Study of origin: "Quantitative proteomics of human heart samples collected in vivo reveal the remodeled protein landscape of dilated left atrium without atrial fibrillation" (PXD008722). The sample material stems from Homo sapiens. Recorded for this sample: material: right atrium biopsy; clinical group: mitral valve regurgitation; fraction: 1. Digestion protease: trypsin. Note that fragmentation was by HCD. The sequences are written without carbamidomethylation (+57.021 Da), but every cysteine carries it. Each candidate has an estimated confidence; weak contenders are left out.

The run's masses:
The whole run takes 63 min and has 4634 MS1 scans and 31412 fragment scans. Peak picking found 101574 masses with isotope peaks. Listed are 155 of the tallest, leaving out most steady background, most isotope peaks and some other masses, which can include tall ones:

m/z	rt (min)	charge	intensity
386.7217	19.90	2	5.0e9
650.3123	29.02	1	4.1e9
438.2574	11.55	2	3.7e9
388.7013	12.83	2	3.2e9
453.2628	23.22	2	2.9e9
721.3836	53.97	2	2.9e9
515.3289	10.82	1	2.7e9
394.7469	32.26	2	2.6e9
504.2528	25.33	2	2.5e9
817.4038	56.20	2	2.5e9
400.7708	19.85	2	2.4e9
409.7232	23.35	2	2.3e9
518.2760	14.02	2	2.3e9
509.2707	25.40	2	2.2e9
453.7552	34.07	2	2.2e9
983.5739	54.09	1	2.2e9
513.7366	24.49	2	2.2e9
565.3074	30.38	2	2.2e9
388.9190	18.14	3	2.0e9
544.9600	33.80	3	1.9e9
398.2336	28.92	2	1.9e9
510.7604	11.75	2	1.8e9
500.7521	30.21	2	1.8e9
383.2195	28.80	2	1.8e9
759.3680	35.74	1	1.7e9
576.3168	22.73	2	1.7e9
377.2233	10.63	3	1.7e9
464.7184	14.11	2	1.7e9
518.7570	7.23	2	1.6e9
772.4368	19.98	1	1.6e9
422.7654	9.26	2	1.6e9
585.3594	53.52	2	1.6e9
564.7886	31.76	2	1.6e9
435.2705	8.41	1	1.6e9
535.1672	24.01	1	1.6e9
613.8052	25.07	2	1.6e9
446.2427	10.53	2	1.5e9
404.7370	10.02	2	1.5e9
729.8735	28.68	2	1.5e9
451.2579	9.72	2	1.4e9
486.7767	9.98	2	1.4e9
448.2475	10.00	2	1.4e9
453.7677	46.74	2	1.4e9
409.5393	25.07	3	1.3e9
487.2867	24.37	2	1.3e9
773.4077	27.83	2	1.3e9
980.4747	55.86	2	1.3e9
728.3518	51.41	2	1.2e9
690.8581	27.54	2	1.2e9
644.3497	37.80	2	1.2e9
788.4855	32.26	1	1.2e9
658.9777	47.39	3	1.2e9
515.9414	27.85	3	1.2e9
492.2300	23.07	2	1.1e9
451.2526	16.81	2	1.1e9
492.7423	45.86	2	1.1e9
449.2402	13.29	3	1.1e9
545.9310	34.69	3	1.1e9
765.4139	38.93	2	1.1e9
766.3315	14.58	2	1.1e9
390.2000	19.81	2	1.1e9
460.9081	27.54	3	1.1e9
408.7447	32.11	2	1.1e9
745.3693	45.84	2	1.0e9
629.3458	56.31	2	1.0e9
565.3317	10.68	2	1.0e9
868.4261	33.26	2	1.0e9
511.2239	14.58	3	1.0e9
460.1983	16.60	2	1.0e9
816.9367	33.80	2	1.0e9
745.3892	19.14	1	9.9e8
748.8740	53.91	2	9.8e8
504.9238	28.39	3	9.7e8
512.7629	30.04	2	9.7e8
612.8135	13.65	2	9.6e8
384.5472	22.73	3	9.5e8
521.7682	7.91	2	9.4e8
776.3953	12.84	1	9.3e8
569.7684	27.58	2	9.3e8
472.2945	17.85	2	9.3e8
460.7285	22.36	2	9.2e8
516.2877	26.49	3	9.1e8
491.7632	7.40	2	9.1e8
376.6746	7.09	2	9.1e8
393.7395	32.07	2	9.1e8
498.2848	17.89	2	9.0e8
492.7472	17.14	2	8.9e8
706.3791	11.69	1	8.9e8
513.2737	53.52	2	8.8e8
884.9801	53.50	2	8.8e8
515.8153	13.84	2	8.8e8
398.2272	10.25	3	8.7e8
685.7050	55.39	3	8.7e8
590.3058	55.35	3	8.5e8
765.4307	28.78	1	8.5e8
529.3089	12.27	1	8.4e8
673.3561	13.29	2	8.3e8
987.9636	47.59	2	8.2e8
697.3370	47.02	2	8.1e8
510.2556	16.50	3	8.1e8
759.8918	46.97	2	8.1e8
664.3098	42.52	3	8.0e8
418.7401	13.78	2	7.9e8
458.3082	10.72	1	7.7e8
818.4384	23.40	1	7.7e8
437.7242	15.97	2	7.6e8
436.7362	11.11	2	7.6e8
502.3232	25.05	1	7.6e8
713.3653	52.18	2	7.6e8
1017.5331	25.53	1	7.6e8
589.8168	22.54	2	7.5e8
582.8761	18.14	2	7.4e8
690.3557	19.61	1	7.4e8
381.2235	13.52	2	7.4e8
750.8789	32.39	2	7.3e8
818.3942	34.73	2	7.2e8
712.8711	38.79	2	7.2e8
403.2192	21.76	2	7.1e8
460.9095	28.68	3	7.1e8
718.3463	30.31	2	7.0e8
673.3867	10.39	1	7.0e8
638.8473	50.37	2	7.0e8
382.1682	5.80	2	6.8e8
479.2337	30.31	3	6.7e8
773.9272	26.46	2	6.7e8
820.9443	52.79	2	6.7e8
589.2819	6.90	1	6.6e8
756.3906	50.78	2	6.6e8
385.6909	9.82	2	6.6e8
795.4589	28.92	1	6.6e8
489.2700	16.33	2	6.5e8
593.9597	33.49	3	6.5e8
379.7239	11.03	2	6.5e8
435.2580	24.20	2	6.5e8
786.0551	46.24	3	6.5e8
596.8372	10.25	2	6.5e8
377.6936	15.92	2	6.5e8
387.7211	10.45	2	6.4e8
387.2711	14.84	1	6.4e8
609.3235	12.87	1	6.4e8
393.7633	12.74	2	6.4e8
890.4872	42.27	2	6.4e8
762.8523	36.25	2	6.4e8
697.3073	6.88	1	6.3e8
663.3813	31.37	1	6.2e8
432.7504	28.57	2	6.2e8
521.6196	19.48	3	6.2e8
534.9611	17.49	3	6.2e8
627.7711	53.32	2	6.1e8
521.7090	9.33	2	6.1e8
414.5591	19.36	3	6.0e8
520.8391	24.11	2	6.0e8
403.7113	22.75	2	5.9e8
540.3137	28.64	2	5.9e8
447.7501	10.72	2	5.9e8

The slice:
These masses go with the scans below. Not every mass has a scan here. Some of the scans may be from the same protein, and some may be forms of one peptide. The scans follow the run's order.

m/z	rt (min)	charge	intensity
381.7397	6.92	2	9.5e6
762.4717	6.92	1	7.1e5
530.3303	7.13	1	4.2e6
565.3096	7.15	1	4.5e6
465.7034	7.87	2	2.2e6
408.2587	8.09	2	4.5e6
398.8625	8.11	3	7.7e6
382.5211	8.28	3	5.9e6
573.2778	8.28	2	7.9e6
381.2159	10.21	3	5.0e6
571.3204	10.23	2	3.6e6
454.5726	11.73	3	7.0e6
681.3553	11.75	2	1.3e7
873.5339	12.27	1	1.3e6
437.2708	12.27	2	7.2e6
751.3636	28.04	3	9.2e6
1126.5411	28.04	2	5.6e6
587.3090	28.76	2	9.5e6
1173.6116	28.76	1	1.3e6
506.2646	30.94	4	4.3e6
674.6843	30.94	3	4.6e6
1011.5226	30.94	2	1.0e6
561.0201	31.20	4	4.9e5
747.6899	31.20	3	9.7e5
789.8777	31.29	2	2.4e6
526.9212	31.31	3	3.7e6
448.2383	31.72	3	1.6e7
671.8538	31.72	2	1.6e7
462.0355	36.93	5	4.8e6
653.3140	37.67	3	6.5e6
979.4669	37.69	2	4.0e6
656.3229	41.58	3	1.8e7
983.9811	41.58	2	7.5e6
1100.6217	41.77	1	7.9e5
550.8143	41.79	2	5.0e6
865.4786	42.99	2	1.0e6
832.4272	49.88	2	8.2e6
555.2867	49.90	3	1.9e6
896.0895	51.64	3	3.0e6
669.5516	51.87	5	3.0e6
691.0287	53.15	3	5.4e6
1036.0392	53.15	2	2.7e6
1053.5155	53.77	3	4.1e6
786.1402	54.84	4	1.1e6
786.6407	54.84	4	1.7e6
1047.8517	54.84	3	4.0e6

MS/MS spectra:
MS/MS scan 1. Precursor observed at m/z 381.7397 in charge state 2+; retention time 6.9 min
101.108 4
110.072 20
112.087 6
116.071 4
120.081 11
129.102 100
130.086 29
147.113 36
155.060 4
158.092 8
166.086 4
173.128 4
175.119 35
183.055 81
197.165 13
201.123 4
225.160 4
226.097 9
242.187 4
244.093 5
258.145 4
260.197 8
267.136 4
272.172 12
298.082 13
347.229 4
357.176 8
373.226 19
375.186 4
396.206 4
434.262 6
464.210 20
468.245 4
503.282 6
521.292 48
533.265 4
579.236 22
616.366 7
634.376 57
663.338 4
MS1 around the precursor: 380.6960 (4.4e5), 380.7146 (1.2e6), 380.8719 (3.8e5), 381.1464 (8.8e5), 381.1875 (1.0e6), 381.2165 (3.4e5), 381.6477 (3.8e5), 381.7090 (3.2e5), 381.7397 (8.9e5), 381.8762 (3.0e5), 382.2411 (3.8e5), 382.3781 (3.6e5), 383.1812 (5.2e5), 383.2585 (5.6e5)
Fragment assignments:
- y1-H2O, 129.102
- y6, 634.376
- y5, 521.292
- y1, 147.113
- y1-NH3, 130.086
- precursor-NH3++, 373.226
- y2, 260.197
- b6, 616.366
- b5, 503.282
- y4, 434.262
- b2, 242.187
- LSSS internal, 375.186
- a1, 101.108
- y3, 347.229
- b2-NH3, 225.160
Assignment: KLSSSLK
Match confidence: near certain
Close rivals: none

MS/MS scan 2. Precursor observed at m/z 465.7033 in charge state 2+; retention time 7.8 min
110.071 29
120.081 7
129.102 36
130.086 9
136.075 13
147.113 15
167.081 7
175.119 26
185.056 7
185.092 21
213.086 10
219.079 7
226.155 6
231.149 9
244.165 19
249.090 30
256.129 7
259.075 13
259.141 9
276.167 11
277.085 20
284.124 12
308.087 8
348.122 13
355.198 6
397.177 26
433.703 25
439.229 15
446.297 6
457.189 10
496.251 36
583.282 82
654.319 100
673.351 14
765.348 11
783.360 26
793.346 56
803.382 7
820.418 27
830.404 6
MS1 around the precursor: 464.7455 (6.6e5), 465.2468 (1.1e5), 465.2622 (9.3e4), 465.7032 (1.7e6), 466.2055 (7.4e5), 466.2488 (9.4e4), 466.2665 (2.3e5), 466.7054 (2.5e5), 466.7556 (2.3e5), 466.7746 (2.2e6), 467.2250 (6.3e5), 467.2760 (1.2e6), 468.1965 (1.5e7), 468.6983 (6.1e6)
Fragment assignments:
- y6, 654.319
- y5, 583.282
- y4, 496.251
- a2, 249.090
- y1, 175.119
- y7, 783.360
- precursor-CH4SO++, 433.703
- b2, 277.085
- y3, 439.229
- Imm-Y, 136.075
- b2-H2O, 259.075
- b3, 348.122
- b3-CH4SO, 284.124
- y2, 276.167
- y7-H2O, 765.348
- precursor-NH3++, 457.189
- b2-CH4SO, 213.086
- y2-NH3, 259.141
Assignment: M[Oxidation]EASGYTR
Match confidence: near certain
Close rivals: none

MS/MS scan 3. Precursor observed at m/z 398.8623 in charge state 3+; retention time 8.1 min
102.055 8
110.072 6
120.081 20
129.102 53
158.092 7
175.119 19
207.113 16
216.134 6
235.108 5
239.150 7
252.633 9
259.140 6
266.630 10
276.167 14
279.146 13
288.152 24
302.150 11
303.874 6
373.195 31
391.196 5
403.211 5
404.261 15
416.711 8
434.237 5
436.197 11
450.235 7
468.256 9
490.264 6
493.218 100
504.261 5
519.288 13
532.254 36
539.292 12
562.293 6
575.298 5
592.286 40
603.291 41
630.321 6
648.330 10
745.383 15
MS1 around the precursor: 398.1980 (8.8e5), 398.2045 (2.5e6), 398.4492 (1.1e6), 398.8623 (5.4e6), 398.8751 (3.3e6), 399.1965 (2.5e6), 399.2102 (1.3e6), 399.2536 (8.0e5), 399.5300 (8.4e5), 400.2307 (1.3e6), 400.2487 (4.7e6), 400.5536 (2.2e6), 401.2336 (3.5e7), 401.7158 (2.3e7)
Fragment assignments:
- y4, 493.218
- b5, 603.291
- y5, 592.286
- b4, 532.254
- b2-NH3++, 120.081
- y1, 175.119
- y2, 276.167
- b5-CH4SO, 539.292
- y3, 436.197
- b5++, 302.150
- b4++, 266.630
- b4-CH4SO, 468.256
- Imm-E, 102.055
- y1-NH3, 158.092
- b2-NH3, 239.150
- y2-NH3, 259.140
- a5, 575.298
- b3, 403.211
- a4, 504.261
Assignment: VRM[Oxidation]EAVGCTR
Match confidence: likely
Close rivals: M[Oxidation]RVEAVGCTR, long shot

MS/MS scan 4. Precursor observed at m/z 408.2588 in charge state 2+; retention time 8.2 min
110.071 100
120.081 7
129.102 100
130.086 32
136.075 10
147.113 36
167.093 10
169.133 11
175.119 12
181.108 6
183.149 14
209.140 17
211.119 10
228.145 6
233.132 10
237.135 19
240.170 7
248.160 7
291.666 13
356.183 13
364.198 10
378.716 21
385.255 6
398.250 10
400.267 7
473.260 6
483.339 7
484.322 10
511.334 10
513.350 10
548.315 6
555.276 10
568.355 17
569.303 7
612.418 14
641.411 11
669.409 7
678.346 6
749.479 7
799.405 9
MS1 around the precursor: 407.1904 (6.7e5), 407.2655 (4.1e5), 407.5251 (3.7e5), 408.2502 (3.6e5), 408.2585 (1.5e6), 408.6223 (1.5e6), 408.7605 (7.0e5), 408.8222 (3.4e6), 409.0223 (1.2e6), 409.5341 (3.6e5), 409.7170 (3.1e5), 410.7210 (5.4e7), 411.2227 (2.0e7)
Fragment assignments:
- y1-H2O, 129.102
- y1, 147.113
- y1-NH3, 130.086
- b5, 568.355
- a6, 641.411
- b3, 398.250
- b4, 511.334
- b6, 669.409
- a4, 483.339
- y2, 248.160
Assignment: RQIIGTK
Match confidence: very likely
Close rivals: none

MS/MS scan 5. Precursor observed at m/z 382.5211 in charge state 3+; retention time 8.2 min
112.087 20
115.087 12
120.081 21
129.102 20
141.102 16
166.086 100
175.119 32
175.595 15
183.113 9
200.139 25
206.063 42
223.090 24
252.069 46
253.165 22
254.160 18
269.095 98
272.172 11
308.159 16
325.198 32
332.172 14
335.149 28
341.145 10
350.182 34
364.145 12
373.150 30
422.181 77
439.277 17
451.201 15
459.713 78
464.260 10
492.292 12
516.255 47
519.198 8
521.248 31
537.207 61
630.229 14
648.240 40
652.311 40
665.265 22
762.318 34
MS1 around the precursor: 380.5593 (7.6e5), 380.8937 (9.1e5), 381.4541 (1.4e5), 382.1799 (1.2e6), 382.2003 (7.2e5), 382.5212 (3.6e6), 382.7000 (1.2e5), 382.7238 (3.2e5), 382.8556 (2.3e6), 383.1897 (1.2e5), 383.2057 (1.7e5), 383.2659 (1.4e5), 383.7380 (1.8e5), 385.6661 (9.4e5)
Fragment assignments:
- y7++, 459.713
- y3, 422.181
- y4, 537.207
- y8++, 516.255
- y5-NH3, 648.240
- y6, 762.318
- y1, 175.119
- y6-NH3++, 373.150
- y2, 335.149
- a2, 200.139
- y5, 665.265
- Imm-R-NH3, 112.087
- RP internal, 254.160
- y7-NH3++, 451.201
- b4-NH3, 464.260
- PQD internal, 341.145
- y4-H2O, 519.198
Assignment: NLRPQDSCR
Match confidence: near certain
Close rivals: none

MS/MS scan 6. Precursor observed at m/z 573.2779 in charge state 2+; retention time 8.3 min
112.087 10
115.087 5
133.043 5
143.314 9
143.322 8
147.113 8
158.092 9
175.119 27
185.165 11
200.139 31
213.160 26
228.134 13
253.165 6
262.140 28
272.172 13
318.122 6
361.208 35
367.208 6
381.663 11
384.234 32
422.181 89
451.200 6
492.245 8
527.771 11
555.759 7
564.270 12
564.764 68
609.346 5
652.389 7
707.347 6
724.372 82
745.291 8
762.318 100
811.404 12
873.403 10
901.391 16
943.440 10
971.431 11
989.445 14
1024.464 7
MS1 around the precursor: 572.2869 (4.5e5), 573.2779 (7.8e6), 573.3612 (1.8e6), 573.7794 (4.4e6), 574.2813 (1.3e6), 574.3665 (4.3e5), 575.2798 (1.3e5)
Same neutral mass as scan 5, in a different charge state and at about the same time. The peaks in common include that scan's y1, y3 and y6.
Fragment assignments:
- y6, 762.318
- y3, 422.181
- b6, 724.372
- precursor-NH3++, 564.764
- b3, 384.234
- a2, 200.139
- y1, 175.119
- y7-NH3, 901.391
- b2, 228.134
- b7, 811.404
- precursor-H2O++, 564.270
- b8, 971.431
- y6++, 381.663
- a8, 943.440
- Imm-R-NH3, 112.087
- y1-NH3, 158.092
- y6-NH3, 745.291
- y7-NH3++, 451.200
- y2-NH3, 318.122
- b3-NH3, 367.208
- b6-NH3, 707.347
- Imm-C(cam), 133.043
- b5, 609.346
Assignment: NLRPQDSCR
Match confidence: near certain
Close rivals: none

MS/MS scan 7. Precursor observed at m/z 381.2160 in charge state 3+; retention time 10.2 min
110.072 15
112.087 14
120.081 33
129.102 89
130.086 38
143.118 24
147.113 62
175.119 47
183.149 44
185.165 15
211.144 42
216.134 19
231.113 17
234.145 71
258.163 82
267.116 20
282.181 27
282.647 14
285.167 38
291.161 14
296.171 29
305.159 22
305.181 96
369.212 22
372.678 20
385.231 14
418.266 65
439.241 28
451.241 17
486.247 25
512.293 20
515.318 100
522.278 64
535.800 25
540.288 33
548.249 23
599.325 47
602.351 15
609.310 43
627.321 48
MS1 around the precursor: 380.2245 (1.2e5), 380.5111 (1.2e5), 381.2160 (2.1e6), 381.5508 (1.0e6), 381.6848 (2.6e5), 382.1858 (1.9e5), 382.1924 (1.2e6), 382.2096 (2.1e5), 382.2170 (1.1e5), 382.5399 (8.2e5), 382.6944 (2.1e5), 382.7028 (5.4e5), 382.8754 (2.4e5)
Fragment assignments:
- y5, 515.318
- y3, 305.181
- y1-H2O, 129.102
- y5++, 258.163
- y2, 234.145
- y4, 418.266
- b6-H2O, 522.278
- y1, 147.113
- b7, 627.321
- a7, 599.325
- PL-CO internal, 183.149
- b7-H2O, 609.310
- PL internal, 211.144
- b3, 285.167
- y1-NH3, 130.086
- b6, 540.288
- b5, 439.241
- PLA internal, 282.181
- y11++, 535.800
- SPLA internal, 369.212
- b7-H2O++, 305.159
- a6, 512.293
- y2-H2O, 216.134
- y6, 602.351
- Imm-R-NH3, 112.087
Assignment: AGRPGTSPLASK
Match confidence: near certain
Close rivals: none

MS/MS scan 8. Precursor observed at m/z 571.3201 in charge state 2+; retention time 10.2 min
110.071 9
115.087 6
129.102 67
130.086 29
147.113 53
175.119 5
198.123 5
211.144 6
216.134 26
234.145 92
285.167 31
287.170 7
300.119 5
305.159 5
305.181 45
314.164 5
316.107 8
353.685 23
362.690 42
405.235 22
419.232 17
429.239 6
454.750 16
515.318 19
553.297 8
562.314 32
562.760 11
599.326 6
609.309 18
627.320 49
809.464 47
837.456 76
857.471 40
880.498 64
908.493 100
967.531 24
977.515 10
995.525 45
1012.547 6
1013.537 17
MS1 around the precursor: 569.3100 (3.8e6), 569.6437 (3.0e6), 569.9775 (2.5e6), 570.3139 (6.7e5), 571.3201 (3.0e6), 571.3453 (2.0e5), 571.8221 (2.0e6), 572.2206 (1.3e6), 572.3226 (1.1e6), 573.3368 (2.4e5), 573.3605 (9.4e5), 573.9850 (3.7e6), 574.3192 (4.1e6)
The same neutral mass as scan 7, in a different charge state and at about the same time. Recurring here: scan 7's b3, b7, y1, y2, y3 and y5.
Fragment assignments:
- b10, 908.493
- y2, 234.145
- b9, 837.456
- y1-H2O, 129.102
- a10, 880.498
- y1, 147.113
- b7, 627.320
- a9, 809.464
- y3, 305.181
- b11, 995.525
- b8++, 362.690
- y9, 857.471
- precursor-H2O++, 562.314
- b3, 285.167
- y1-NH3, 130.086
- y2-H2O, 216.134
- a11, 967.531
- b8-H2O++, 353.685
- y5, 515.318
- b7-H2O, 609.309
- b9++, 419.232
- b10++, 454.750
- b11-H2O, 977.515
- PGTSPL internal, 553.297
- y3-H2O, 287.170
- PL internal, 211.144
- a7, 599.326
- y9++, 429.239
- b7++, 314.164
- b7-H2O++, 305.159
Assignment: AGRPGTSPLASK
Match confidence: near certain
Close rivals: none

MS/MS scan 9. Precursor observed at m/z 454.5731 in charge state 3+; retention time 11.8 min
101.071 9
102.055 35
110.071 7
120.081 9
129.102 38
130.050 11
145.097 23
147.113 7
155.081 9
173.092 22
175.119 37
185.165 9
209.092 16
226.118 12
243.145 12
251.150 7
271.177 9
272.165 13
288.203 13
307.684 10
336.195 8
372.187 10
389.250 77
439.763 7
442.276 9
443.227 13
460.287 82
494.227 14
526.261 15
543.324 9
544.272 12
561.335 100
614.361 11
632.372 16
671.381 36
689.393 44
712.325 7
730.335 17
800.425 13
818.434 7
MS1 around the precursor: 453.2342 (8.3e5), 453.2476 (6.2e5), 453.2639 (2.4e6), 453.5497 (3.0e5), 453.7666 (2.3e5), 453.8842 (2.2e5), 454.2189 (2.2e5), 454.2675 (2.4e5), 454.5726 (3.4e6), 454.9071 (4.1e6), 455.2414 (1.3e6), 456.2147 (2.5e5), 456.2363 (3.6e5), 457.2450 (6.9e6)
Fragment assignments:
- y5, 561.335
- y4, 460.287
- y3, 389.250
- y7, 689.393
- y1, 175.119
- y7-H2O, 671.381
- Imm-E, 102.055
- AT-CO internal, 145.097
- AT internal, 173.092
- b7, 730.335
- y6, 632.372
- b5-H2O, 526.261
- y5-H2O++, 272.165
- y2, 288.203
- y8-H2O, 800.425
- b4, 443.227
- b2, 243.145
- b2-NH3, 226.118
- b5, 544.272
- y6-H2O, 614.361
- b3, 372.187
- y6-H2O++, 307.684
- y5-H2O, 543.324
- y4-H2O, 442.276
- y2-NH3, 271.177
- AT-H2O internal, 155.081
- y7-H2O++, 336.195
- b7-H2O, 712.325
- y8, 818.434
Assignment: NKEATEGATATLR
Match confidence: near certain
Close rivals: none

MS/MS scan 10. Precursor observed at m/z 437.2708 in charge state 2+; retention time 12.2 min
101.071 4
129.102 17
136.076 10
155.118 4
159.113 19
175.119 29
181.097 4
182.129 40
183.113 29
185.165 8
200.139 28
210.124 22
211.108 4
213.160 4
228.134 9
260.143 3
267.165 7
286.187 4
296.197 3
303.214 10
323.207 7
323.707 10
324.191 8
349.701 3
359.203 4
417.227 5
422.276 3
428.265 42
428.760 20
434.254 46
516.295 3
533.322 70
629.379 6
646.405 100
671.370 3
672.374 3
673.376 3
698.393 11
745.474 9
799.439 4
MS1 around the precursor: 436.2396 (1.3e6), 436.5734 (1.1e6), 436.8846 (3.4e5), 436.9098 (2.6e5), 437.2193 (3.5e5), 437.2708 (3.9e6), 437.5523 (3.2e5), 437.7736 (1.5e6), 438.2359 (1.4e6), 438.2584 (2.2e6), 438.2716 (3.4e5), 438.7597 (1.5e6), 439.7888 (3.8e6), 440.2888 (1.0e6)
Fragment assignments:
- y5, 646.405
- y4, 533.322
- y3, 434.254
- precursor-H2O++, 428.265
- y1, 175.119
- a2, 200.139
- b2-H2O, 210.124
- precursor-NH3++, 428.760
- y2, 303.214
- y5++, 323.707
- b2, 228.134
- y6, 745.474
- b3-NH3, 324.191
- VI-CO internal, 185.165
- y4++, 267.165
- b3-H2O, 323.207
- y5-NH3, 629.379
- y3-NH3, 417.227
- y2-NH3, 286.187
- VI internal, 213.160
- a1, 101.071
- b2-NH3, 211.108
- MK internal, 260.143
- b4-H2O, 422.276
- y4-NH3, 516.295
Assignment: QVIVMKR
Match confidence: near certain
Close rivals: none

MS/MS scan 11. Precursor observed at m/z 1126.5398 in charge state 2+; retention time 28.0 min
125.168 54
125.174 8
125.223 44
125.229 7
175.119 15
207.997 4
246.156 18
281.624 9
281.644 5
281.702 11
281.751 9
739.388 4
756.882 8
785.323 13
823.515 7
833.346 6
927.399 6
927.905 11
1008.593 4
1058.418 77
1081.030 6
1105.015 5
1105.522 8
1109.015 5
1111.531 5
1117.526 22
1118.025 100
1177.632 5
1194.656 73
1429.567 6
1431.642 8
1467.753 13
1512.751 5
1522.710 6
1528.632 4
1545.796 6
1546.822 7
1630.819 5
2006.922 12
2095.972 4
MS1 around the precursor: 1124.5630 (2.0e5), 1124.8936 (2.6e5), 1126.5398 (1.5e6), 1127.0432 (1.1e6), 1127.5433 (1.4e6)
Fragment assignments:
- precursor-NH3++, 1118.025
- y9, 1058.418
- b11, 1194.656
- precursor-H2O++, 1117.526
- y2, 246.156
- y1, 175.119
- b14, 1467.753
- y6, 785.323
- b18, 2006.922
- b7, 823.515
- y13, 1429.567
- b15, 1630.819
- b11-NH3, 1177.632
- y19, 2095.972
- y14, 1528.632
- b9, 1008.593
Assignment: RLVVQQVGQADSGEYSCEAR
Match confidence: very likely
Close rivals: none

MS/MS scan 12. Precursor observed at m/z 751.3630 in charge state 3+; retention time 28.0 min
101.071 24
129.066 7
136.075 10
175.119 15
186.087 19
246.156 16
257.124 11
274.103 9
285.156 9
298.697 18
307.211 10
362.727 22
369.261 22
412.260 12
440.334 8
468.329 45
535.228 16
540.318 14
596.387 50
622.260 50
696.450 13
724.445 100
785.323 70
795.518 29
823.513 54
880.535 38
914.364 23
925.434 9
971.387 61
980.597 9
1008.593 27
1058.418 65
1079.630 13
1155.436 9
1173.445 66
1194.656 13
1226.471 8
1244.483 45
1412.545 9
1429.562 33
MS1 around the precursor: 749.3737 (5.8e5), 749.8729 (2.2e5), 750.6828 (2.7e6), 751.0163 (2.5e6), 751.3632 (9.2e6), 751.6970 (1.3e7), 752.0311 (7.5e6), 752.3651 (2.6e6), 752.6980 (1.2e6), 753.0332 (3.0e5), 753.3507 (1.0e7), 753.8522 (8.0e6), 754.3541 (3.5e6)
The same neutral mass as scan 11, at another charge and at about the same time. Recurring here: that scan's b7, b9, b11, y1, y2, y6, y9 and y13.
Fragment assignments:
- b6, 724.445
- y6, 785.323
- y10, 1173.445
- y9, 1058.418
- y8, 971.387
- b7, 823.513
- b5, 596.387
- y5, 622.260
- y11, 1244.483
- b4, 468.329
- b8, 880.535
- y13, 1429.562
- a7, 795.518
- b9, 1008.593
- Imm-Q, 101.071
- y7, 914.364
- b6++, 362.727
- b3, 369.261
- GQ internal, 186.087
- b5++, 298.697
- y2, 246.156
- y4, 535.228
- y1, 175.119
- b10++, 540.318
- b11, 1194.656
- a6, 696.450
- b10, 1079.630
- b7++, 412.260
- QQ internal, 257.124
- Imm-Y, 136.075
- y13-NH3, 1412.545
- a9, 980.597
- QVG internal, 285.156
- y10-H2O, 1155.436
- ADS internal, 274.103
- a4, 440.334
- y11-H2O, 1226.471
Assignment: RLVVQQVGQADSGEYSCEAR
Match confidence: near certain
Close rivals: none

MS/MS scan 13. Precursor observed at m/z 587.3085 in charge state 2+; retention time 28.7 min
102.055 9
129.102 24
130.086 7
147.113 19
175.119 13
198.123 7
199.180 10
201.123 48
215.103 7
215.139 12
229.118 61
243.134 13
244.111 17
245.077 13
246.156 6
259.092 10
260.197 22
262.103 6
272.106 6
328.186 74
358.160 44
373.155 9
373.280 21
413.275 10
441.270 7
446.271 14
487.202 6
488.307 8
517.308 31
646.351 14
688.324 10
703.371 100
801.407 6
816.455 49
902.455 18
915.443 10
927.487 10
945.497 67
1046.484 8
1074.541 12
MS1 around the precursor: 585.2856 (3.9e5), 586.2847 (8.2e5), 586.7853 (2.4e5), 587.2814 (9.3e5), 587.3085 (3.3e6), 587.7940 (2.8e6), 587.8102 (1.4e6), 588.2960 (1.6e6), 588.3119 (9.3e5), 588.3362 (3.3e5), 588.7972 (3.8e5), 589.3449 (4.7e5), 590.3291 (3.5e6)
Fragment assignments:
- y7, 703.371
- y9, 945.497
- b2, 229.118
- y8, 816.455
- a2, 201.123
- b3, 358.160
- y5, 517.308
- y6, 646.351
- y4, 446.271
- EL internal, 243.134
- y1, 175.119
- EL-CO internal, 215.139
- y10, 1074.541
- y9-H2O, 927.487
- EE internal, 259.092
- Imm-E, 102.055
Assignment: VEELGEASALR
Match confidence: near certain
Close rivals: none

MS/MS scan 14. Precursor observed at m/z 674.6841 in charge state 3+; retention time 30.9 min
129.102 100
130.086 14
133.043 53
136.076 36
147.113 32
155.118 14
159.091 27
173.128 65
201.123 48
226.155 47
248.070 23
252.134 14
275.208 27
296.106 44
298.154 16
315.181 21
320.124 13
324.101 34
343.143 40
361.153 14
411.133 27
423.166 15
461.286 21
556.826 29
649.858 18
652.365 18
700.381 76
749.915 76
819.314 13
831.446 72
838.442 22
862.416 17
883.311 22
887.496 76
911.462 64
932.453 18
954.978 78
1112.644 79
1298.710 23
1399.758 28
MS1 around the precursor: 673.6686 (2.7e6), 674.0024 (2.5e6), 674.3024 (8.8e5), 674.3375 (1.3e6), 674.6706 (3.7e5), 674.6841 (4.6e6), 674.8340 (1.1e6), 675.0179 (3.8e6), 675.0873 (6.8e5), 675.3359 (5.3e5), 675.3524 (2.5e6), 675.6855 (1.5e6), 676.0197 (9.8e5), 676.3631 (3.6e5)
Fragment assignments:
- y1-H2O, 129.102
- y9, 1112.644
- y16++, 954.978
- y12++, 700.381
- y13++, 749.915
- y7, 887.496
- y14++, 831.446
- a2, 173.128
- y15++, 911.462
- Imm-C(cam), 133.043
- b2, 201.123
- PK internal, 226.155
- CY-CO internal, 296.106
- b3-H2O, 343.143
- Imm-Y, 136.076
- CY internal, 324.101
- y1, 147.113
- y9++, 556.826
- y12, 1399.758
- y2, 275.208
- SCY internal, 411.133
- Imm-W, 159.091
- SC internal, 248.070
- y11, 1298.710
- WK internal, 315.181
- y3, 461.286
- PKPETV internal, 652.365
- y11++, 649.858
- CYV internal, 423.166
- b3, 361.153
- y1-NH3, 130.086
Assignment: LSCYVTGEPKPETVWKK
Match confidence: near certain
Close rivals: none

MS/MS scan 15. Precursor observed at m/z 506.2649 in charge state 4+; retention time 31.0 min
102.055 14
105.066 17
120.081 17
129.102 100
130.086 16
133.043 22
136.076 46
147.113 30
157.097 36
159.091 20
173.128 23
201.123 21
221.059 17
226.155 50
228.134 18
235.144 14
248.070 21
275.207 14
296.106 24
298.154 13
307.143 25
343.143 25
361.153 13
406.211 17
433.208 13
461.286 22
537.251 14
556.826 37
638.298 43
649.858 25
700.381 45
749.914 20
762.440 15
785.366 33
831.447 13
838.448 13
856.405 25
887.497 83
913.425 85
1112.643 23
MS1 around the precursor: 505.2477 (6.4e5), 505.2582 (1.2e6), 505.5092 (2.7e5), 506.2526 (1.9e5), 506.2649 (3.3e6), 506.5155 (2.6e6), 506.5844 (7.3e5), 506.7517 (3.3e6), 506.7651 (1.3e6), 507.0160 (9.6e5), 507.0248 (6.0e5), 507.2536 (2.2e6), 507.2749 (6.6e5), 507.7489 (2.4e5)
Same neutral mass as scan 14, at another charge and at about the same time. The peaks in common include that scan's y3, y7, y9, y9++, y11++, y12++, y13++ and y14++.
Fragment assignments:
- y1-H2O, 129.102
- y7, 887.497
- PK internal, 226.155
- Imm-Y, 136.076
- y12++, 700.381
- y9++, 556.826
- y1, 147.113
- y11++, 649.858
- b3-H2O, 343.143
- y9, 1112.643
- a2, 173.128
- Imm-C(cam), 133.043
- y3, 461.286
- SC internal, 248.070
- b2, 201.123
- y13++, 749.914
- Imm-W, 159.091
- y1-NH3, 130.086
- Imm-E, 102.055
- y2, 275.207
- b3, 361.153
- y14++, 831.447
Assignment: LSCYVTGEPKPETVWKK
Match confidence: near certain
Close rivals: none

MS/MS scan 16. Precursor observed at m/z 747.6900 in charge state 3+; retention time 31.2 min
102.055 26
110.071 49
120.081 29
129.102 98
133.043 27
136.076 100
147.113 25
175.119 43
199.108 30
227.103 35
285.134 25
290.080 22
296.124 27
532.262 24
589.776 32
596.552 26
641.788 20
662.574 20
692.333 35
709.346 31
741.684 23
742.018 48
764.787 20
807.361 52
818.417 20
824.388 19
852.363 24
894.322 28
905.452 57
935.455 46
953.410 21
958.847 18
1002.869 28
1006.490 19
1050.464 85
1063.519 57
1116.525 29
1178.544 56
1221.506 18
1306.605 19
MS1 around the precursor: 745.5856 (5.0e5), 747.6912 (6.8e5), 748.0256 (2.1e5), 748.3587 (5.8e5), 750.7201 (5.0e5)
Fragment assignments:
- Imm-Y, 136.076
- b9, 1063.519
- y7, 905.452
- b10, 1178.544
- b7, 807.361
- precursor-NH3+++, 742.018
- b8, 935.455
- y1, 175.119
- b10++, 589.776
- y12-NH3++, 709.346
- Imm-C(cam), 133.043
- Imm-E, 102.055
- b9++, 532.262
- precursor-H2O+++, 741.684
- CE internal, 290.080
- y6, 818.417
- y11, 1306.605
- y8, 1006.490
Assignment: DGDRYSLKQDGTSCELQIR
Match confidence: very likely
Close rivals: none

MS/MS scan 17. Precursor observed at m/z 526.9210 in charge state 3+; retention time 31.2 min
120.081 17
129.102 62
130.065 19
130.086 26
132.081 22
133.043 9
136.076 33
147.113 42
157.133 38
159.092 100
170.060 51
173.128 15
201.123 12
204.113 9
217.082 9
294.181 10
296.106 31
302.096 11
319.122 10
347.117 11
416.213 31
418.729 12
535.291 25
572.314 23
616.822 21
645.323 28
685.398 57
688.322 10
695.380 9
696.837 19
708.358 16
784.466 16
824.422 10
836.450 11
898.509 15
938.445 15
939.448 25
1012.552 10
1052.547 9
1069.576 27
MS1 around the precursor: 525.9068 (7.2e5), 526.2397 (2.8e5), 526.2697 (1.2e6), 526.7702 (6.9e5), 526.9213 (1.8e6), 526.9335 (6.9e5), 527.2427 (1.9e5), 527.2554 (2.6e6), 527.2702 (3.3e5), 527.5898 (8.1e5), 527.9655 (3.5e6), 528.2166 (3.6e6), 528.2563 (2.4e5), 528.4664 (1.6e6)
Fragment assignments:
- Imm-W, 159.092
- y1-H2O, 129.102
- y6, 685.398
- y1, 147.113
- Imm-Y, 136.076
- y4, 416.213
- y10, 1069.576
- y1-NH3, 130.086
- y10++, 535.291
- y5, 572.314
- y11++, 616.822
- y12++, 696.837
- y7, 784.466
- y8, 898.509
- b2, 347.117
- y12-NH3++, 688.322
- y9, 1012.552
- a2, 319.122
- Imm-C(cam), 133.043
- y10-NH3, 1052.547
Assignment: WCYGNNVLRPGDK
Match confidence: near certain
Close rivals: none

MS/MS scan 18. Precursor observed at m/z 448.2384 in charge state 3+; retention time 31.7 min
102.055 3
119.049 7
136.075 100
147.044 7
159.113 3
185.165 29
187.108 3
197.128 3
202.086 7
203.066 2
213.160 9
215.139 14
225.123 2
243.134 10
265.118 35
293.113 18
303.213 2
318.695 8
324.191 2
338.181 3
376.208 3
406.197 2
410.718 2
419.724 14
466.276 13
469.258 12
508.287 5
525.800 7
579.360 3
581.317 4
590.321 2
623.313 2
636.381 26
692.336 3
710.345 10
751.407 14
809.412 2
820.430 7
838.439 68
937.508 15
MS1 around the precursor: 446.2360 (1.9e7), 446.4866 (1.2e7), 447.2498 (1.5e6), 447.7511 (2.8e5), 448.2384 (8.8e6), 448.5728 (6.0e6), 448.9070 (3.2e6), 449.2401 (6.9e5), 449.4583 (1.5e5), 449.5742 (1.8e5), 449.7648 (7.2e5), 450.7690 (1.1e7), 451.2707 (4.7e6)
Fragment assignments:
- Imm-Y, 136.075
- y7, 838.439
- a2, 265.118
- LV-CO internal, 185.165
- y5, 636.381
- b2, 293.113
- y8, 937.508
- EL-CO internal, 215.139
- y6, 751.407
- y7++, 419.724
- y3, 466.276
- y8++, 469.258
- EL internal, 243.134
- LV internal, 213.160
- y5++, 318.695
- y9++, 525.800
- y7-H2O, 820.430
- y10-H2O++, 581.317
- VS internal, 187.108
- y4, 579.360
- VS-CO internal, 159.113
- y6++, 376.208
- Imm-E, 102.055
- y7-H2O++, 410.718
- b3, 406.197
- EL-H2O internal, 225.123
- y2, 303.213
- y10++, 590.321
- SD internal, 203.066
Assignment: YELVSDGLYRK
Match confidence: near certain
Close rivals: none

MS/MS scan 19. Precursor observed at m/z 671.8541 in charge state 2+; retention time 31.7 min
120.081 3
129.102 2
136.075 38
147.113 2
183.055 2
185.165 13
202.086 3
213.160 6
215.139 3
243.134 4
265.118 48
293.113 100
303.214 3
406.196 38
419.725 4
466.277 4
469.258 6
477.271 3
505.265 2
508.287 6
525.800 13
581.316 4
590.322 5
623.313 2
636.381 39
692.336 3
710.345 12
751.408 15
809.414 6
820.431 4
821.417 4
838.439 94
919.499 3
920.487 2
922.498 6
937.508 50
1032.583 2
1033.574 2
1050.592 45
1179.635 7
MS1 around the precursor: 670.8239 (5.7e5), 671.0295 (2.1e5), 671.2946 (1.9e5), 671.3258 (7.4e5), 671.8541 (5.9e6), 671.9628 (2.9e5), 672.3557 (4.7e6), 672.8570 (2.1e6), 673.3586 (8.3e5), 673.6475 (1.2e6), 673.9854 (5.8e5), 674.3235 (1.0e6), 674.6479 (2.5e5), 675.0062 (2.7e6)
Same neutral mass as scan 18, at another charge and at about the same time. Recurring here: that scan's y5, y6, y7, y7++, y8, y8++, y9++ and y10++.
Fragment assignments:
- b2, 293.113
- y7, 838.439
- y8, 937.508
- a2, 265.118
- y9, 1050.592
- y5, 636.381
- Imm-Y, 136.075
- b3, 406.196
- y6, 751.408
- LV-CO internal, 185.165
- y9++, 525.800
- y10, 1179.635
- LV internal, 213.160
- y8++, 469.258
- y10++, 590.322
- y7-H2O, 820.431
- y3, 466.277
- y7++, 419.725
- y7-NH3, 821.417
- EL internal, 243.134
- y10-H2O++, 581.316
- a4, 477.271
- EL-CO internal, 215.139
- y8-H2O, 919.499
- y2, 303.214
- y8-NH3, 920.487
- y1-H2O, 129.102
- y9-NH3, 1033.574
- y1, 147.113
- y9-H2O, 1032.583
- b4, 505.265
Assignment: YELVSDGLYRK
Match confidence: near certain
Close rivals: none

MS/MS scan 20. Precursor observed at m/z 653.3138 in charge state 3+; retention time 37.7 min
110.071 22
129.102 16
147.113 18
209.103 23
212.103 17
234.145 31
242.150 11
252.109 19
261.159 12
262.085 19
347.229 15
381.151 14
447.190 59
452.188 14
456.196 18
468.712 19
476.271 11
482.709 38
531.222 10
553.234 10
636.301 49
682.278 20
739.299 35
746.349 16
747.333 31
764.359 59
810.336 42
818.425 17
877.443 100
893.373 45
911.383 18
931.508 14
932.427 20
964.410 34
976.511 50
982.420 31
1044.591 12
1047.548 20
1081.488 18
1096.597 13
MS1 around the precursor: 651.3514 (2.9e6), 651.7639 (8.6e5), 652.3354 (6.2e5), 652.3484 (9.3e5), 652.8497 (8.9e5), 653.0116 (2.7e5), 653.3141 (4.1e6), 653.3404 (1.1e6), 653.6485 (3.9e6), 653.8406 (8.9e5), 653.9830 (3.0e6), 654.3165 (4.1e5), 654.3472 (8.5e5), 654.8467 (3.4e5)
Fragment assignments:
- y7, 877.443
- b9-H2O++, 447.190
- y6, 764.359
- y8, 976.511
- y5, 636.301
- b9-H2O, 893.373
- b8, 810.336
- b10-H2O++, 482.709
- b7, 739.299
- b10-H2O, 964.410
- y2, 234.145
- b10, 982.420
- y6-NH3, 747.333
- Imm-H, 110.071
- b6, 682.278
- y9, 1047.548
- b2, 252.109
- b11, 1081.488
- b9++, 456.196
- y1, 147.113
- b9, 911.383
- y6-H2O, 746.349
- y1-H2O, 129.102
- y3, 347.229
- b4, 452.188
- b3, 381.151
- y4, 476.271
- LQ internal, 242.150
- LQCE internal, 531.222
- b5, 553.234
Assignment: NHEATEGATAVLQCELSK
Match confidence: near certain
Close rivals: none

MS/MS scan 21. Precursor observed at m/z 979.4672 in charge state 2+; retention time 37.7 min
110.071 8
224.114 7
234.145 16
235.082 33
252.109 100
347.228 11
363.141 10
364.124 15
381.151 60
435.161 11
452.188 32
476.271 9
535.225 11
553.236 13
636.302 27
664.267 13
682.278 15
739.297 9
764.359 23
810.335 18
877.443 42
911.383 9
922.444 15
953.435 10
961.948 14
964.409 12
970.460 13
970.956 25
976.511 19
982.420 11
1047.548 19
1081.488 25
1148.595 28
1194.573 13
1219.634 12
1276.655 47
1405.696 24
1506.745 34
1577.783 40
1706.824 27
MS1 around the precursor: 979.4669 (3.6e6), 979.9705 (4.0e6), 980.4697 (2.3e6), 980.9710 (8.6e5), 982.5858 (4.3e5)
The same neutral mass as scan 20, in a different charge state and at about the same time. Shared peaks include that scan's y2, y3, y4, y5, y6, y7, y8 and y9.
Fragment assignments:
- b2, 252.109
- b3, 381.151
- y12, 1276.655
- y7, 877.443
- y15, 1577.783
- y14, 1506.745
- b2-NH3, 235.082
- b4, 452.188
- y10, 1148.595
- y16, 1706.824
- y5, 636.302
- precursor-NH3++, 970.956
- b11, 1081.488
- y13, 1405.696
- y6, 764.359
- y9, 1047.548
- y8, 976.511
- b8, 810.335
- y2, 234.145
- b6, 682.278
- y17++, 922.444
- b3-NH3, 364.124
- b12, 1194.573
- precursor-H2O++, 970.460
- b6-H2O, 664.267
- b5, 553.236
- y11, 1219.634
- b10-H2O, 964.409
- b5-H2O, 535.225
- b10, 982.420
- y3, 347.228
- b4-NH3, 435.161
- b3-H2O, 363.141
- b7, 739.297
- b9, 911.383
- y4, 476.271
- Imm-H, 110.071
- a2, 224.114
Assignment: NHEATEGATAVLQCELSK
Match confidence: near certain
Close rivals: none

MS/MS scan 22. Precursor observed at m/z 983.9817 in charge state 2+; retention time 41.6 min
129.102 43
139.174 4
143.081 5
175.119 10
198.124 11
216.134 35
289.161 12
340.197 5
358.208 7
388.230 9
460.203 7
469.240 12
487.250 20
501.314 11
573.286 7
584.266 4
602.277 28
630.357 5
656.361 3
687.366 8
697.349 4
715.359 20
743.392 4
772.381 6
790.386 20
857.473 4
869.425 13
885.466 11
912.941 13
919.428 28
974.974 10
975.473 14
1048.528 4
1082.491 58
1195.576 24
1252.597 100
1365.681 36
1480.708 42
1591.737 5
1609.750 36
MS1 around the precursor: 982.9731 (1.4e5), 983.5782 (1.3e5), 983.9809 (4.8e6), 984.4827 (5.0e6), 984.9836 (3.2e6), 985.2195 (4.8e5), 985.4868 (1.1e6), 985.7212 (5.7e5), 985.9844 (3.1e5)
Fragment assignments:
- y10, 1252.597
- y8, 1082.491
- y12, 1480.708
- y11, 1365.681
- y13, 1609.750
- SK internal, 216.134
- b6, 602.277
- y7, 919.428
- y9, 1195.576
- y6, 790.386
- b5, 487.250
- b7, 715.359
- precursor-NH3++, 975.473
- y15++, 912.941
- y14++, 869.425
- b5-H2O, 469.240
- y2, 289.161
- b9, 885.466
- y4, 501.314
- SK-H2O internal, 198.124
- precursor-H2O++, 974.974
- y1, 175.119
- y3, 388.230
- a7, 687.366
- SKED internal, 460.203
- b4, 358.208
- b8, 772.381
- b4-H2O, 340.197
- y13-H2O, 1591.737
- y5, 630.357
- b2, 143.081
- b7-H2O, 697.349
- b10, 1048.528
- a9, 857.473
- b6-H2O, 584.266
Assignment: AASKEDLGLYECELVNR
Match confidence: near certain
Close rivals: none

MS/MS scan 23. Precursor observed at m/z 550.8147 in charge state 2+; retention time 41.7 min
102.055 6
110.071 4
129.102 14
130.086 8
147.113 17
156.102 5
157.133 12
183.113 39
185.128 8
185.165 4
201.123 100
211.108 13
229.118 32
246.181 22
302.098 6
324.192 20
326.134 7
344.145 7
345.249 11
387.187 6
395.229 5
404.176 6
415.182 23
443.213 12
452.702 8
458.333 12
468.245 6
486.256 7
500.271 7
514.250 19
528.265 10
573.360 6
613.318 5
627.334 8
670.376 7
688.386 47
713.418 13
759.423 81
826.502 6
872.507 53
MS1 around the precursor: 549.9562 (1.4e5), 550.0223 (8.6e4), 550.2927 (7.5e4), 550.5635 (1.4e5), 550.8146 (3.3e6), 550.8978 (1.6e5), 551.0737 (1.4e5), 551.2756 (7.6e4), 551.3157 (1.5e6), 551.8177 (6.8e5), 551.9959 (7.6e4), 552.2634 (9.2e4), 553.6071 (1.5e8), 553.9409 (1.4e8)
Fragment assignments:
- a2, 201.123
- y7, 759.423
- y8, 872.507
- y6, 688.386
- b2, 229.118
- LAS[Formyl]D internal, 415.182
- y2, 246.181
- b3-H2O, 324.192
- y1, 147.113
- y1-H2O, 129.102
- b2-H2O, 211.108
- S[Formyl]DLV internal, 443.213
- y4, 458.333
- LA-CO internal, 157.133
- y3, 345.249
- b5, 528.265
- LA internal, 185.128
- y1-NH3, 130.086
- a5, 500.271
- S[Formyl]DL internal, 344.145
- y6-H2O, 670.376
- S[Formyl]DL-H2O internal, 326.134
- y5, 573.360
- AS[Formyl]D internal, 302.098
- a1, 102.055
- b4-H2O, 395.229
Assignment: EVLAS[Formyl]DLVVK
Match confidence: very likely
Close rivals: none

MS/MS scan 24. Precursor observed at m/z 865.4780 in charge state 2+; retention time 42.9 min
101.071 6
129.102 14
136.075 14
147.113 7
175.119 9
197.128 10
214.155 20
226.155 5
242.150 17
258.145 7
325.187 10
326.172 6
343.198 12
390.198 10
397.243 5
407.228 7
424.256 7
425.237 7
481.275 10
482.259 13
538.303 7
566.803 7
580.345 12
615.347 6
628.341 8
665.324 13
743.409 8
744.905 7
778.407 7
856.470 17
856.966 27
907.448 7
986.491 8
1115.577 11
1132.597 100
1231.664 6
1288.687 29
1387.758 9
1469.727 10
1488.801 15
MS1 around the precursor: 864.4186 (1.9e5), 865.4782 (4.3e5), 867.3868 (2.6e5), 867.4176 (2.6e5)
Fragment assignments:
- y9, 1132.597
- y11, 1288.687
- precursor-NH3++, 856.966
- a2, 214.155
- b2, 242.150
- precursor-H2O++, 856.470
- y13, 1488.801
- y1-H2O, 129.102
- b5-NH3, 482.259
- y5, 665.324
- b6-H2O, 580.345
- b3, 343.198
- y9-NH3, 1115.577
- b3-H2O, 325.187
- y3, 390.198
- b5-H2O, 481.275
- VP internal, 197.128
- y12, 1387.758
- PKEIFQ internal, 743.409
- y9++, 566.803
- y6, 778.407
- y1, 147.113
- y7, 907.448
- b4-NH3, 425.237
- y2-H2O, 258.145
- y13++, 744.905
- b4-H2O, 424.256
- b3-NH3, 326.172
- a1, 101.071
- y10, 1231.664
- PKEIF internal, 615.347
- PK internal, 226.155
Assignment: QLTVGVPKEIFQNEK
Match confidence: near certain
Close rivals: none

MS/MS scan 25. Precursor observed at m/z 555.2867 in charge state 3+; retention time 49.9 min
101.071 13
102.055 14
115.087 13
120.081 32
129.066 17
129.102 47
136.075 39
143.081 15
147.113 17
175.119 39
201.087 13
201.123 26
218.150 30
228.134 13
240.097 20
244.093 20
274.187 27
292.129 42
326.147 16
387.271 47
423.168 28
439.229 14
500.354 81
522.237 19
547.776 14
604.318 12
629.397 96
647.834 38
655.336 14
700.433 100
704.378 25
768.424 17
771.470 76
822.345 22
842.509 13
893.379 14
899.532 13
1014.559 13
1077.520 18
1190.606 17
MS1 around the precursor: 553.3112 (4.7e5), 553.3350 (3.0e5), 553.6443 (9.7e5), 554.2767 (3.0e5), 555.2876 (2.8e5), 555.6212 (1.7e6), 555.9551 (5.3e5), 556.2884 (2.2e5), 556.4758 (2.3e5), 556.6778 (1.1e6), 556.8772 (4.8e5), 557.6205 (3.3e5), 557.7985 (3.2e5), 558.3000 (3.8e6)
Fragment assignments:
- y6, 700.433
- y5, 629.397
- y4, 500.354
- y7, 771.470
- y3, 387.271
- b2, 292.129
- Imm-Y, 136.075
- y1, 175.119
- b3, 423.168
- y2, 274.187
- b7, 822.345
- QD internal, 244.093
- b4, 522.237
- GA internal, 129.066
- AA internal, 143.081
- Imm-E, 102.055
- b8, 893.379
- VQ internal, 228.134
- y9, 899.532
- Imm-Q, 101.071
- y8, 842.509
- AA-CO internal, 115.087
- y10, 1014.559
- AE internal, 201.087
Assignment: YQMVQDGAAAELLVR
Match confidence: near certain
Close rivals: none

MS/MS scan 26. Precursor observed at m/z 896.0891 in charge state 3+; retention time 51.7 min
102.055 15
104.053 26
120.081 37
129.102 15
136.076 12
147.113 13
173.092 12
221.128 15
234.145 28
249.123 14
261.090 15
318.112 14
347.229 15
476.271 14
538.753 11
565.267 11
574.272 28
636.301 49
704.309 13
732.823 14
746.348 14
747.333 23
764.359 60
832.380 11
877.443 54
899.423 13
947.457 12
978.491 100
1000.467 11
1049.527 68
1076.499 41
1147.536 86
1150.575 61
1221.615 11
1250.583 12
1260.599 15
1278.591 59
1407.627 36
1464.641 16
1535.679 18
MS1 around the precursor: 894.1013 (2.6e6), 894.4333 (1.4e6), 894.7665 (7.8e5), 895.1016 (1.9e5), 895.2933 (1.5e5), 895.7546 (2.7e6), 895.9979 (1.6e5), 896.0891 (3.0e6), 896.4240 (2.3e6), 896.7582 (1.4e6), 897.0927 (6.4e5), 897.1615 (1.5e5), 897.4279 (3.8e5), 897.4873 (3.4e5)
Fragment assignments:
- y8, 978.491
- b10, 1147.536
- y9, 1049.527
- y10, 1150.575
- y6, 764.359
- y7, 877.443
- y5, 636.301
- b9, 1076.499
- Imm-F, 120.081
- b12, 1407.627
- b10++, 574.272
- y2, 234.145
- Imm-M, 104.053
- y6-NH3, 747.333
- b14, 1535.679
- b13, 1464.641
- y3, 347.229
- y1-H2O, 129.102
- ME internal, 261.090
- Imm-E, 102.055
- a2, 221.128
- MEG internal, 318.112
- b2, 249.123
- y4, 476.271
- y6-H2O, 746.348
- b13++, 732.823
- y1, 147.113
- b12++, 704.309
- AT internal, 173.092
- b8, 947.457
- b10-H2O++, 565.267
- b9++, 538.753
- y11, 1221.615
Assignment: FTEGLRNEEAMEGATATLQCELSK with an M+1 precursor
Match confidence: near certain
Close rivals: none

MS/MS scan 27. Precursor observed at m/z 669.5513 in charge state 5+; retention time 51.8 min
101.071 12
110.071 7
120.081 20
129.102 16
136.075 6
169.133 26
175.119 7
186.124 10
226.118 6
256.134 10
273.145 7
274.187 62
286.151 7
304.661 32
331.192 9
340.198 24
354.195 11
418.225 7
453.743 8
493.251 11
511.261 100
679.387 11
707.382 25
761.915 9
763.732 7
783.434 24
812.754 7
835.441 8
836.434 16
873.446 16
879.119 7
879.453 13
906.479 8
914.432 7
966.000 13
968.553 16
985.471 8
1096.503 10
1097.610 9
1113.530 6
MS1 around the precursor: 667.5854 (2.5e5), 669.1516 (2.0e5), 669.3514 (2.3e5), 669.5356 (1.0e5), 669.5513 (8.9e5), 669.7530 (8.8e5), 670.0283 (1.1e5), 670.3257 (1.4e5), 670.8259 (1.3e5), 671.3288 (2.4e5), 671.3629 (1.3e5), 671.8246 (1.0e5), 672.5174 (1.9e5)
Fragment assignments:
- b4, 511.261
- y2, 274.187
- b5++, 304.661
- b6, 707.382
- y7, 783.434
- Imm-F, 120.081
- y24+++, 836.434
- y9, 968.553
- y18++, 966.000
- y25+++ 13C, 879.453
- Imm-Q, 101.071
- b6++, 354.195
- b4-H2O, 493.251
- a6, 679.387
- GK internal, 186.124
- b4++, 256.134
- y14++, 761.915
- b8, 906.479
- b7, 835.441
- b8++, 453.743
- y23+++, 812.754
- b7++, 418.225
- y22+++, 763.732
- y25+++, 879.119
- Imm-H, 110.071
- y1, 175.119
- b2, 286.151
- PQ internal, 226.118
Assignment: ERPQPVQAFSSALHEAAPSQLEGKLPSPDVR with an M+2 precursor
Match confidence: very likely
Close rivals: none

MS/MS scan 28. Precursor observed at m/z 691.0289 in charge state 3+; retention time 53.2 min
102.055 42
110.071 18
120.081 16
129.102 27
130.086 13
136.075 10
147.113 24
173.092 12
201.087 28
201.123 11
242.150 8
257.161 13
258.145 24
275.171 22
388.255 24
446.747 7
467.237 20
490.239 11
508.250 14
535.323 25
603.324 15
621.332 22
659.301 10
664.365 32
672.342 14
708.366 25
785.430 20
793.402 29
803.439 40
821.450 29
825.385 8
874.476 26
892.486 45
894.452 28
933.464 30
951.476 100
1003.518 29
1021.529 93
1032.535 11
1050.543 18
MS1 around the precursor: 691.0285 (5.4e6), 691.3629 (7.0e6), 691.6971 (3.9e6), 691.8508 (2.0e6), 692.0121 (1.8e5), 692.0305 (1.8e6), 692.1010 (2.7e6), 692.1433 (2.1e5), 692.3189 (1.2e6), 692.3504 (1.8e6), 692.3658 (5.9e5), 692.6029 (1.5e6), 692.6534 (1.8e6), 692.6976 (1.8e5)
Fragment assignments:
- y8, 951.476
- b10, 1021.529
- b9, 892.486
- a1, 102.055
- b8-H2O, 803.439
- y5, 664.365
- y8-H2O, 933.464
- y6, 793.402
- b8, 821.450
- b10-H2O, 1003.518
- y7, 894.452
- b2, 201.087
- y1-H2O, 129.102
- b9-H2O, 874.476
- b7, 708.366
- y4, 535.323
- y2-NH3, 258.145
- y1, 147.113
- y3, 388.255
- y2, 275.171
- b6, 621.332
- y8-H2O++, 467.237
- Imm-H, 110.071
- y9, 1050.543
- Imm-F, 120.081
- b6-H2O, 603.324
- b5, 508.250
- y2-H2O, 257.161
- y1-NH3, 130.086
- a2, 173.092
- y9-H2O, 1032.535
- b5-H2O, 490.239
- LS internal, 201.123
- LQ internal, 242.150
- b9++, 446.747
Assignment: EALGHLSLAEVGTEEFLQK
Match confidence: near certain
Close rivals: none

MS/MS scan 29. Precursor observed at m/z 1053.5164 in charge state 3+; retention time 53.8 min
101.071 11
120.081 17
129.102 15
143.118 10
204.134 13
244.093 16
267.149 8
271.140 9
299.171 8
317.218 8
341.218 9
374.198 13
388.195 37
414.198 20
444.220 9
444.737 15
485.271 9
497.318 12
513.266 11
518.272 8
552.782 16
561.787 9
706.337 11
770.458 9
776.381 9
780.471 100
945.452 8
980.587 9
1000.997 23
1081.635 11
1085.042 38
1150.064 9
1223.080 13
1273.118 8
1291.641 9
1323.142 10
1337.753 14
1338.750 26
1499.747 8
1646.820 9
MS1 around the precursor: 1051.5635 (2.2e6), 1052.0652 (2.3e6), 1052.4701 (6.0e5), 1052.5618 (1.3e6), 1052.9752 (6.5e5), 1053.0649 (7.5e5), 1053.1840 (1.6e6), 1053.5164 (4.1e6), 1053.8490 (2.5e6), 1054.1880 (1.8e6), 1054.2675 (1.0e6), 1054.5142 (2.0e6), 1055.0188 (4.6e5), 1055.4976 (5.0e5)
Fragment assignments:
- y7, 780.471
- y19++, 1085.042
- y17++, 1000.997
- b4, 414.198
- Imm-F, 120.081
- QD internal, 244.093
- y1-H2O, 129.102
- y21++, 1223.080
- y4, 497.318
- Imm-Q, 101.071
- b5, 513.266
- y10, 1081.635
- y23++, 1323.142
- a2, 143.118
- y9, 980.587
- y3, 341.218
- y14, 1646.820
- a5, 485.271
- y13, 1499.747
- b3, 299.171
Assignment: GLQDVTVM[Oxidation]EPAPAWFECETSIPSVRPPK with an M+1 precursor
Match confidence: very likely
Close rivals: none

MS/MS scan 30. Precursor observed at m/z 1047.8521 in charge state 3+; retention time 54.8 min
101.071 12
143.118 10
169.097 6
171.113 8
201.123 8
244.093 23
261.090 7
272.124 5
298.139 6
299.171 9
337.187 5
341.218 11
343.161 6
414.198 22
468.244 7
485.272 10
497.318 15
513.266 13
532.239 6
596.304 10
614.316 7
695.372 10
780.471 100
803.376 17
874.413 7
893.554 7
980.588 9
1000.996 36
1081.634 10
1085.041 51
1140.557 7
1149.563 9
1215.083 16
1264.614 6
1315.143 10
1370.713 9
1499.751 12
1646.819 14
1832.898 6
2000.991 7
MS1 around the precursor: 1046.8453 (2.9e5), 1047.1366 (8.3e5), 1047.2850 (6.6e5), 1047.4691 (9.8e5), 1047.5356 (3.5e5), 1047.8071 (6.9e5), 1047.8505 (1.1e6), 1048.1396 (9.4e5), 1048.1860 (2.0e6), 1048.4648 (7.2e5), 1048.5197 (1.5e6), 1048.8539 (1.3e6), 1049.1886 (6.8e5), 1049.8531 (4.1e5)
Fragment assignments:
- y7, 780.471
- y19++, 1085.041
- y17++, 1000.996
- QD internal, 244.093
- b4, 414.198
- y21++, 1215.083
- y4, 497.318
- y14, 1646.819
- b5, 513.266
- y13, 1499.751
- Imm-Q, 101.071
- y3, 341.218
- y23++, 1315.143
- b7-H2O, 695.372
- b6-H2O, 596.304
- y10, 1081.634
- a2, 143.118
- a5, 485.272
- y12, 1370.713
- y9, 980.588
- y20++, 1149.563
- b3, 299.171
- b2, 171.113
- VT internal, 201.123
- ME internal, 261.090
- y8, 893.554
- y20-H2O++, 1140.557
- y17, 2000.991
- b6, 614.316
- PA internal, 169.097
- y15, 1832.898
- EPA internal, 298.139
- QDV internal, 343.161
- y22++, 1264.614
- PAPA internal, 337.187
Assignment: GLQDVTVMEPAPAWFECETSIPSVRPPK
Match confidence: near certain
Close rivals: none

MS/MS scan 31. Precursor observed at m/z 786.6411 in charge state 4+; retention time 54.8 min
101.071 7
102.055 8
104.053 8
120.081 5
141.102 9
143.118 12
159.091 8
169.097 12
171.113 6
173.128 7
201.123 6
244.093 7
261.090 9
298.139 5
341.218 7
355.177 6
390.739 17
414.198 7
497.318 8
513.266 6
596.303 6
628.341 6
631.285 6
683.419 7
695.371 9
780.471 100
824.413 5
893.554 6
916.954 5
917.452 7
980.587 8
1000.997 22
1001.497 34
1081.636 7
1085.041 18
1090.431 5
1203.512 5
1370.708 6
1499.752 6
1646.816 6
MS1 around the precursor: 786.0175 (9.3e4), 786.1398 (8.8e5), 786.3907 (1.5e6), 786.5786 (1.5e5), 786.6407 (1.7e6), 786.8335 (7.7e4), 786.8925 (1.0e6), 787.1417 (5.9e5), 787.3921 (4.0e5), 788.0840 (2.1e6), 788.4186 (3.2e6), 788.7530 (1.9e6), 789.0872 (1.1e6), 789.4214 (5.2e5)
Fragment assignments:
- y7, 780.471
- y17++ 13C, 1001.497
- y17++, 1000.997
- y19++, 1085.041
- y7++, 390.739
- a2, 143.118
- PA internal, 169.097
- ME internal, 261.090
- PA-CO internal, 141.102
- b7-H2O, 695.371
- Imm-M, 104.053
- y9, 980.587
- y4, 497.318
- Imm-E, 102.055
- Imm-W, 159.091
- y3, 341.218
- QD internal, 244.093
- y10, 1081.636
- y15++ 13C, 917.452
- y6, 683.419
- Imm-Q, 101.071
- b4, 414.198
- VT-CO internal, 173.128
- y12, 1370.708
- b2, 171.113
- b5, 513.266
- PAW internal, 355.177
- PAWFE internal, 631.285
- VT internal, 201.123
- y14, 1646.816
- b6-H2O, 596.303
- y8, 893.554
- y13, 1499.752
- EPA internal, 298.139
- y15++, 916.954
- Imm-F, 120.081
Assignment: GLQDVTVMEPAPAWFECETSIPSVRPPK with an M+2 precursor
Match confidence: near certain
Close rivals: none

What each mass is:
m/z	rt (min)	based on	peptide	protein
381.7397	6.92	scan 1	KLSSSLK	OBSCN
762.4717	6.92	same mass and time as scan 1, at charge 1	KLSSSLK	OBSCN
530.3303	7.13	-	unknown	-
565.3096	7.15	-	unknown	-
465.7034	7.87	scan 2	M[Oxidation]EASGYTR	a variant or close relative of OBSCN
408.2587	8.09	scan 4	RQIIGTK	MID1
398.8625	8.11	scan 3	VRM[Oxidation]EAVGCTR (uncertain)	OBSCN, if the peptide is right
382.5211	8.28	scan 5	NLRPQDSCR	OBSCN
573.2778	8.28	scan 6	NLRPQDSCR	OBSCN
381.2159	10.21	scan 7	AGRPGTSPLASK	OBSCN
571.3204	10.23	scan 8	AGRPGTSPLASK	OBSCN
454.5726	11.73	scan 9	NKEATEGATATLR	OBSCN
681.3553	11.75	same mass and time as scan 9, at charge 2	NKEATEGATATLR	OBSCN
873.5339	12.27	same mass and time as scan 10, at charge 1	QVIVMKR	NNT
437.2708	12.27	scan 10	QVIVMKR	NNT
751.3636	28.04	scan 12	RLVVQQVGQADSGEYSCEAR	a variant or close relative of OBSCN
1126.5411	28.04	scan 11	RLVVQQVGQADSGEYSCEAR	a variant or close relative of OBSCN
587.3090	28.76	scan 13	VEELGEASALR	OBSCN
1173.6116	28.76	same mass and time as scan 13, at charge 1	VEELGEASALR	OBSCN
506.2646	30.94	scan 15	LSCYVTGEPKPETVWKK	OBSCN
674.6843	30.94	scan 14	LSCYVTGEPKPETVWKK	OBSCN
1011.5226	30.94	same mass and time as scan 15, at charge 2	LSCYVTGEPKPETVWKK	OBSCN
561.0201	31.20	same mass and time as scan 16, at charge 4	DGDRYSLKQDGTSCELQIR	a variant or close relative of OBSCN
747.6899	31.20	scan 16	DGDRYSLKQDGTSCELQIR	a variant or close relative of OBSCN
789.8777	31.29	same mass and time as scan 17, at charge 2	WCYGNNVLRPGDK	OBSCN
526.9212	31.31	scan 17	WCYGNNVLRPGDK	OBSCN
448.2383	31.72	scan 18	YELVSDGLYRK	OBSCN
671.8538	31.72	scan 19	YELVSDGLYRK	OBSCN
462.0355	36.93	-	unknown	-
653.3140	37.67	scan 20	NHEATEGATAVLQCELSK	a variant or close relative of OBSCN
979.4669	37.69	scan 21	NHEATEGATAVLQCELSK	a variant or close relative of OBSCN
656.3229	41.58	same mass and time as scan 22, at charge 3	AASKEDLGLYECELVNR	OBSCN
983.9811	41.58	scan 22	AASKEDLGLYECELVNR	OBSCN
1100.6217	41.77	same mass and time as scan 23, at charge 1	EVLAS[Formyl]DLVVK	NNT
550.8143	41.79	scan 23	EVLAS[Formyl]DLVVK	NNT
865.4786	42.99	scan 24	QLTVGVPKEIFQNEK	NNT
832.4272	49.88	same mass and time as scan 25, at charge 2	YQMVQDGAAAELLVR	OBSCN
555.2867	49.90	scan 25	YQMVQDGAAAELLVR	OBSCN
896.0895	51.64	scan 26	FTEGLRNEEAMEGATATLQCELSK with an M+1 precursor	a variant or close relative of OBSCN
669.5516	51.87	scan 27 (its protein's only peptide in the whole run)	ERPQPVQAFSSALHEAAPSQLEGKLPSPDVR with an M+2 precursor	C1orf198 (rests on one peptide)
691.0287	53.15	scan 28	EALGHLSLAEVGTEEFLQK	OBSCN
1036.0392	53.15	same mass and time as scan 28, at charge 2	EALGHLSLAEVGTEEFLQK	OBSCN
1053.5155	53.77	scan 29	GLQDVTVM[Oxidation]EPAPAWFECETSIPSVRPPK with an M+1 precursor	OBSCN
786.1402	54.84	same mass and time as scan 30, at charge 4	GLQDVTVMEPAPAWFECETSIPSVRPPK	OBSCN
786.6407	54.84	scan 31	GLQDVTVMEPAPAWFECETSIPSVRPPK with an M+2 precursor	OBSCN
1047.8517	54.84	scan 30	GLQDVTVMEPAPAWFECETSIPSVRPPK	OBSCN

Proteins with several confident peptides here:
- Scans 1, 2, 5, 6, 7, 8, 9, 11, 12, 13, 14, 15, 16, 17, 18, 19, 20, 21, 22, 25, 26, 28, 29, 30 and 31: 17 peptides of Obscurin (OBSCN, Q5VST9) or of its close relatives. Scan 3 may belong here too.
- Scans 10, 23 and 24: 3 peptides of NAD(P) transhydrogenase, mitochondrial (NNT, Q13423). These scans cover residues 56-70, 118-127 and 1037-1043 of its 1086 residues.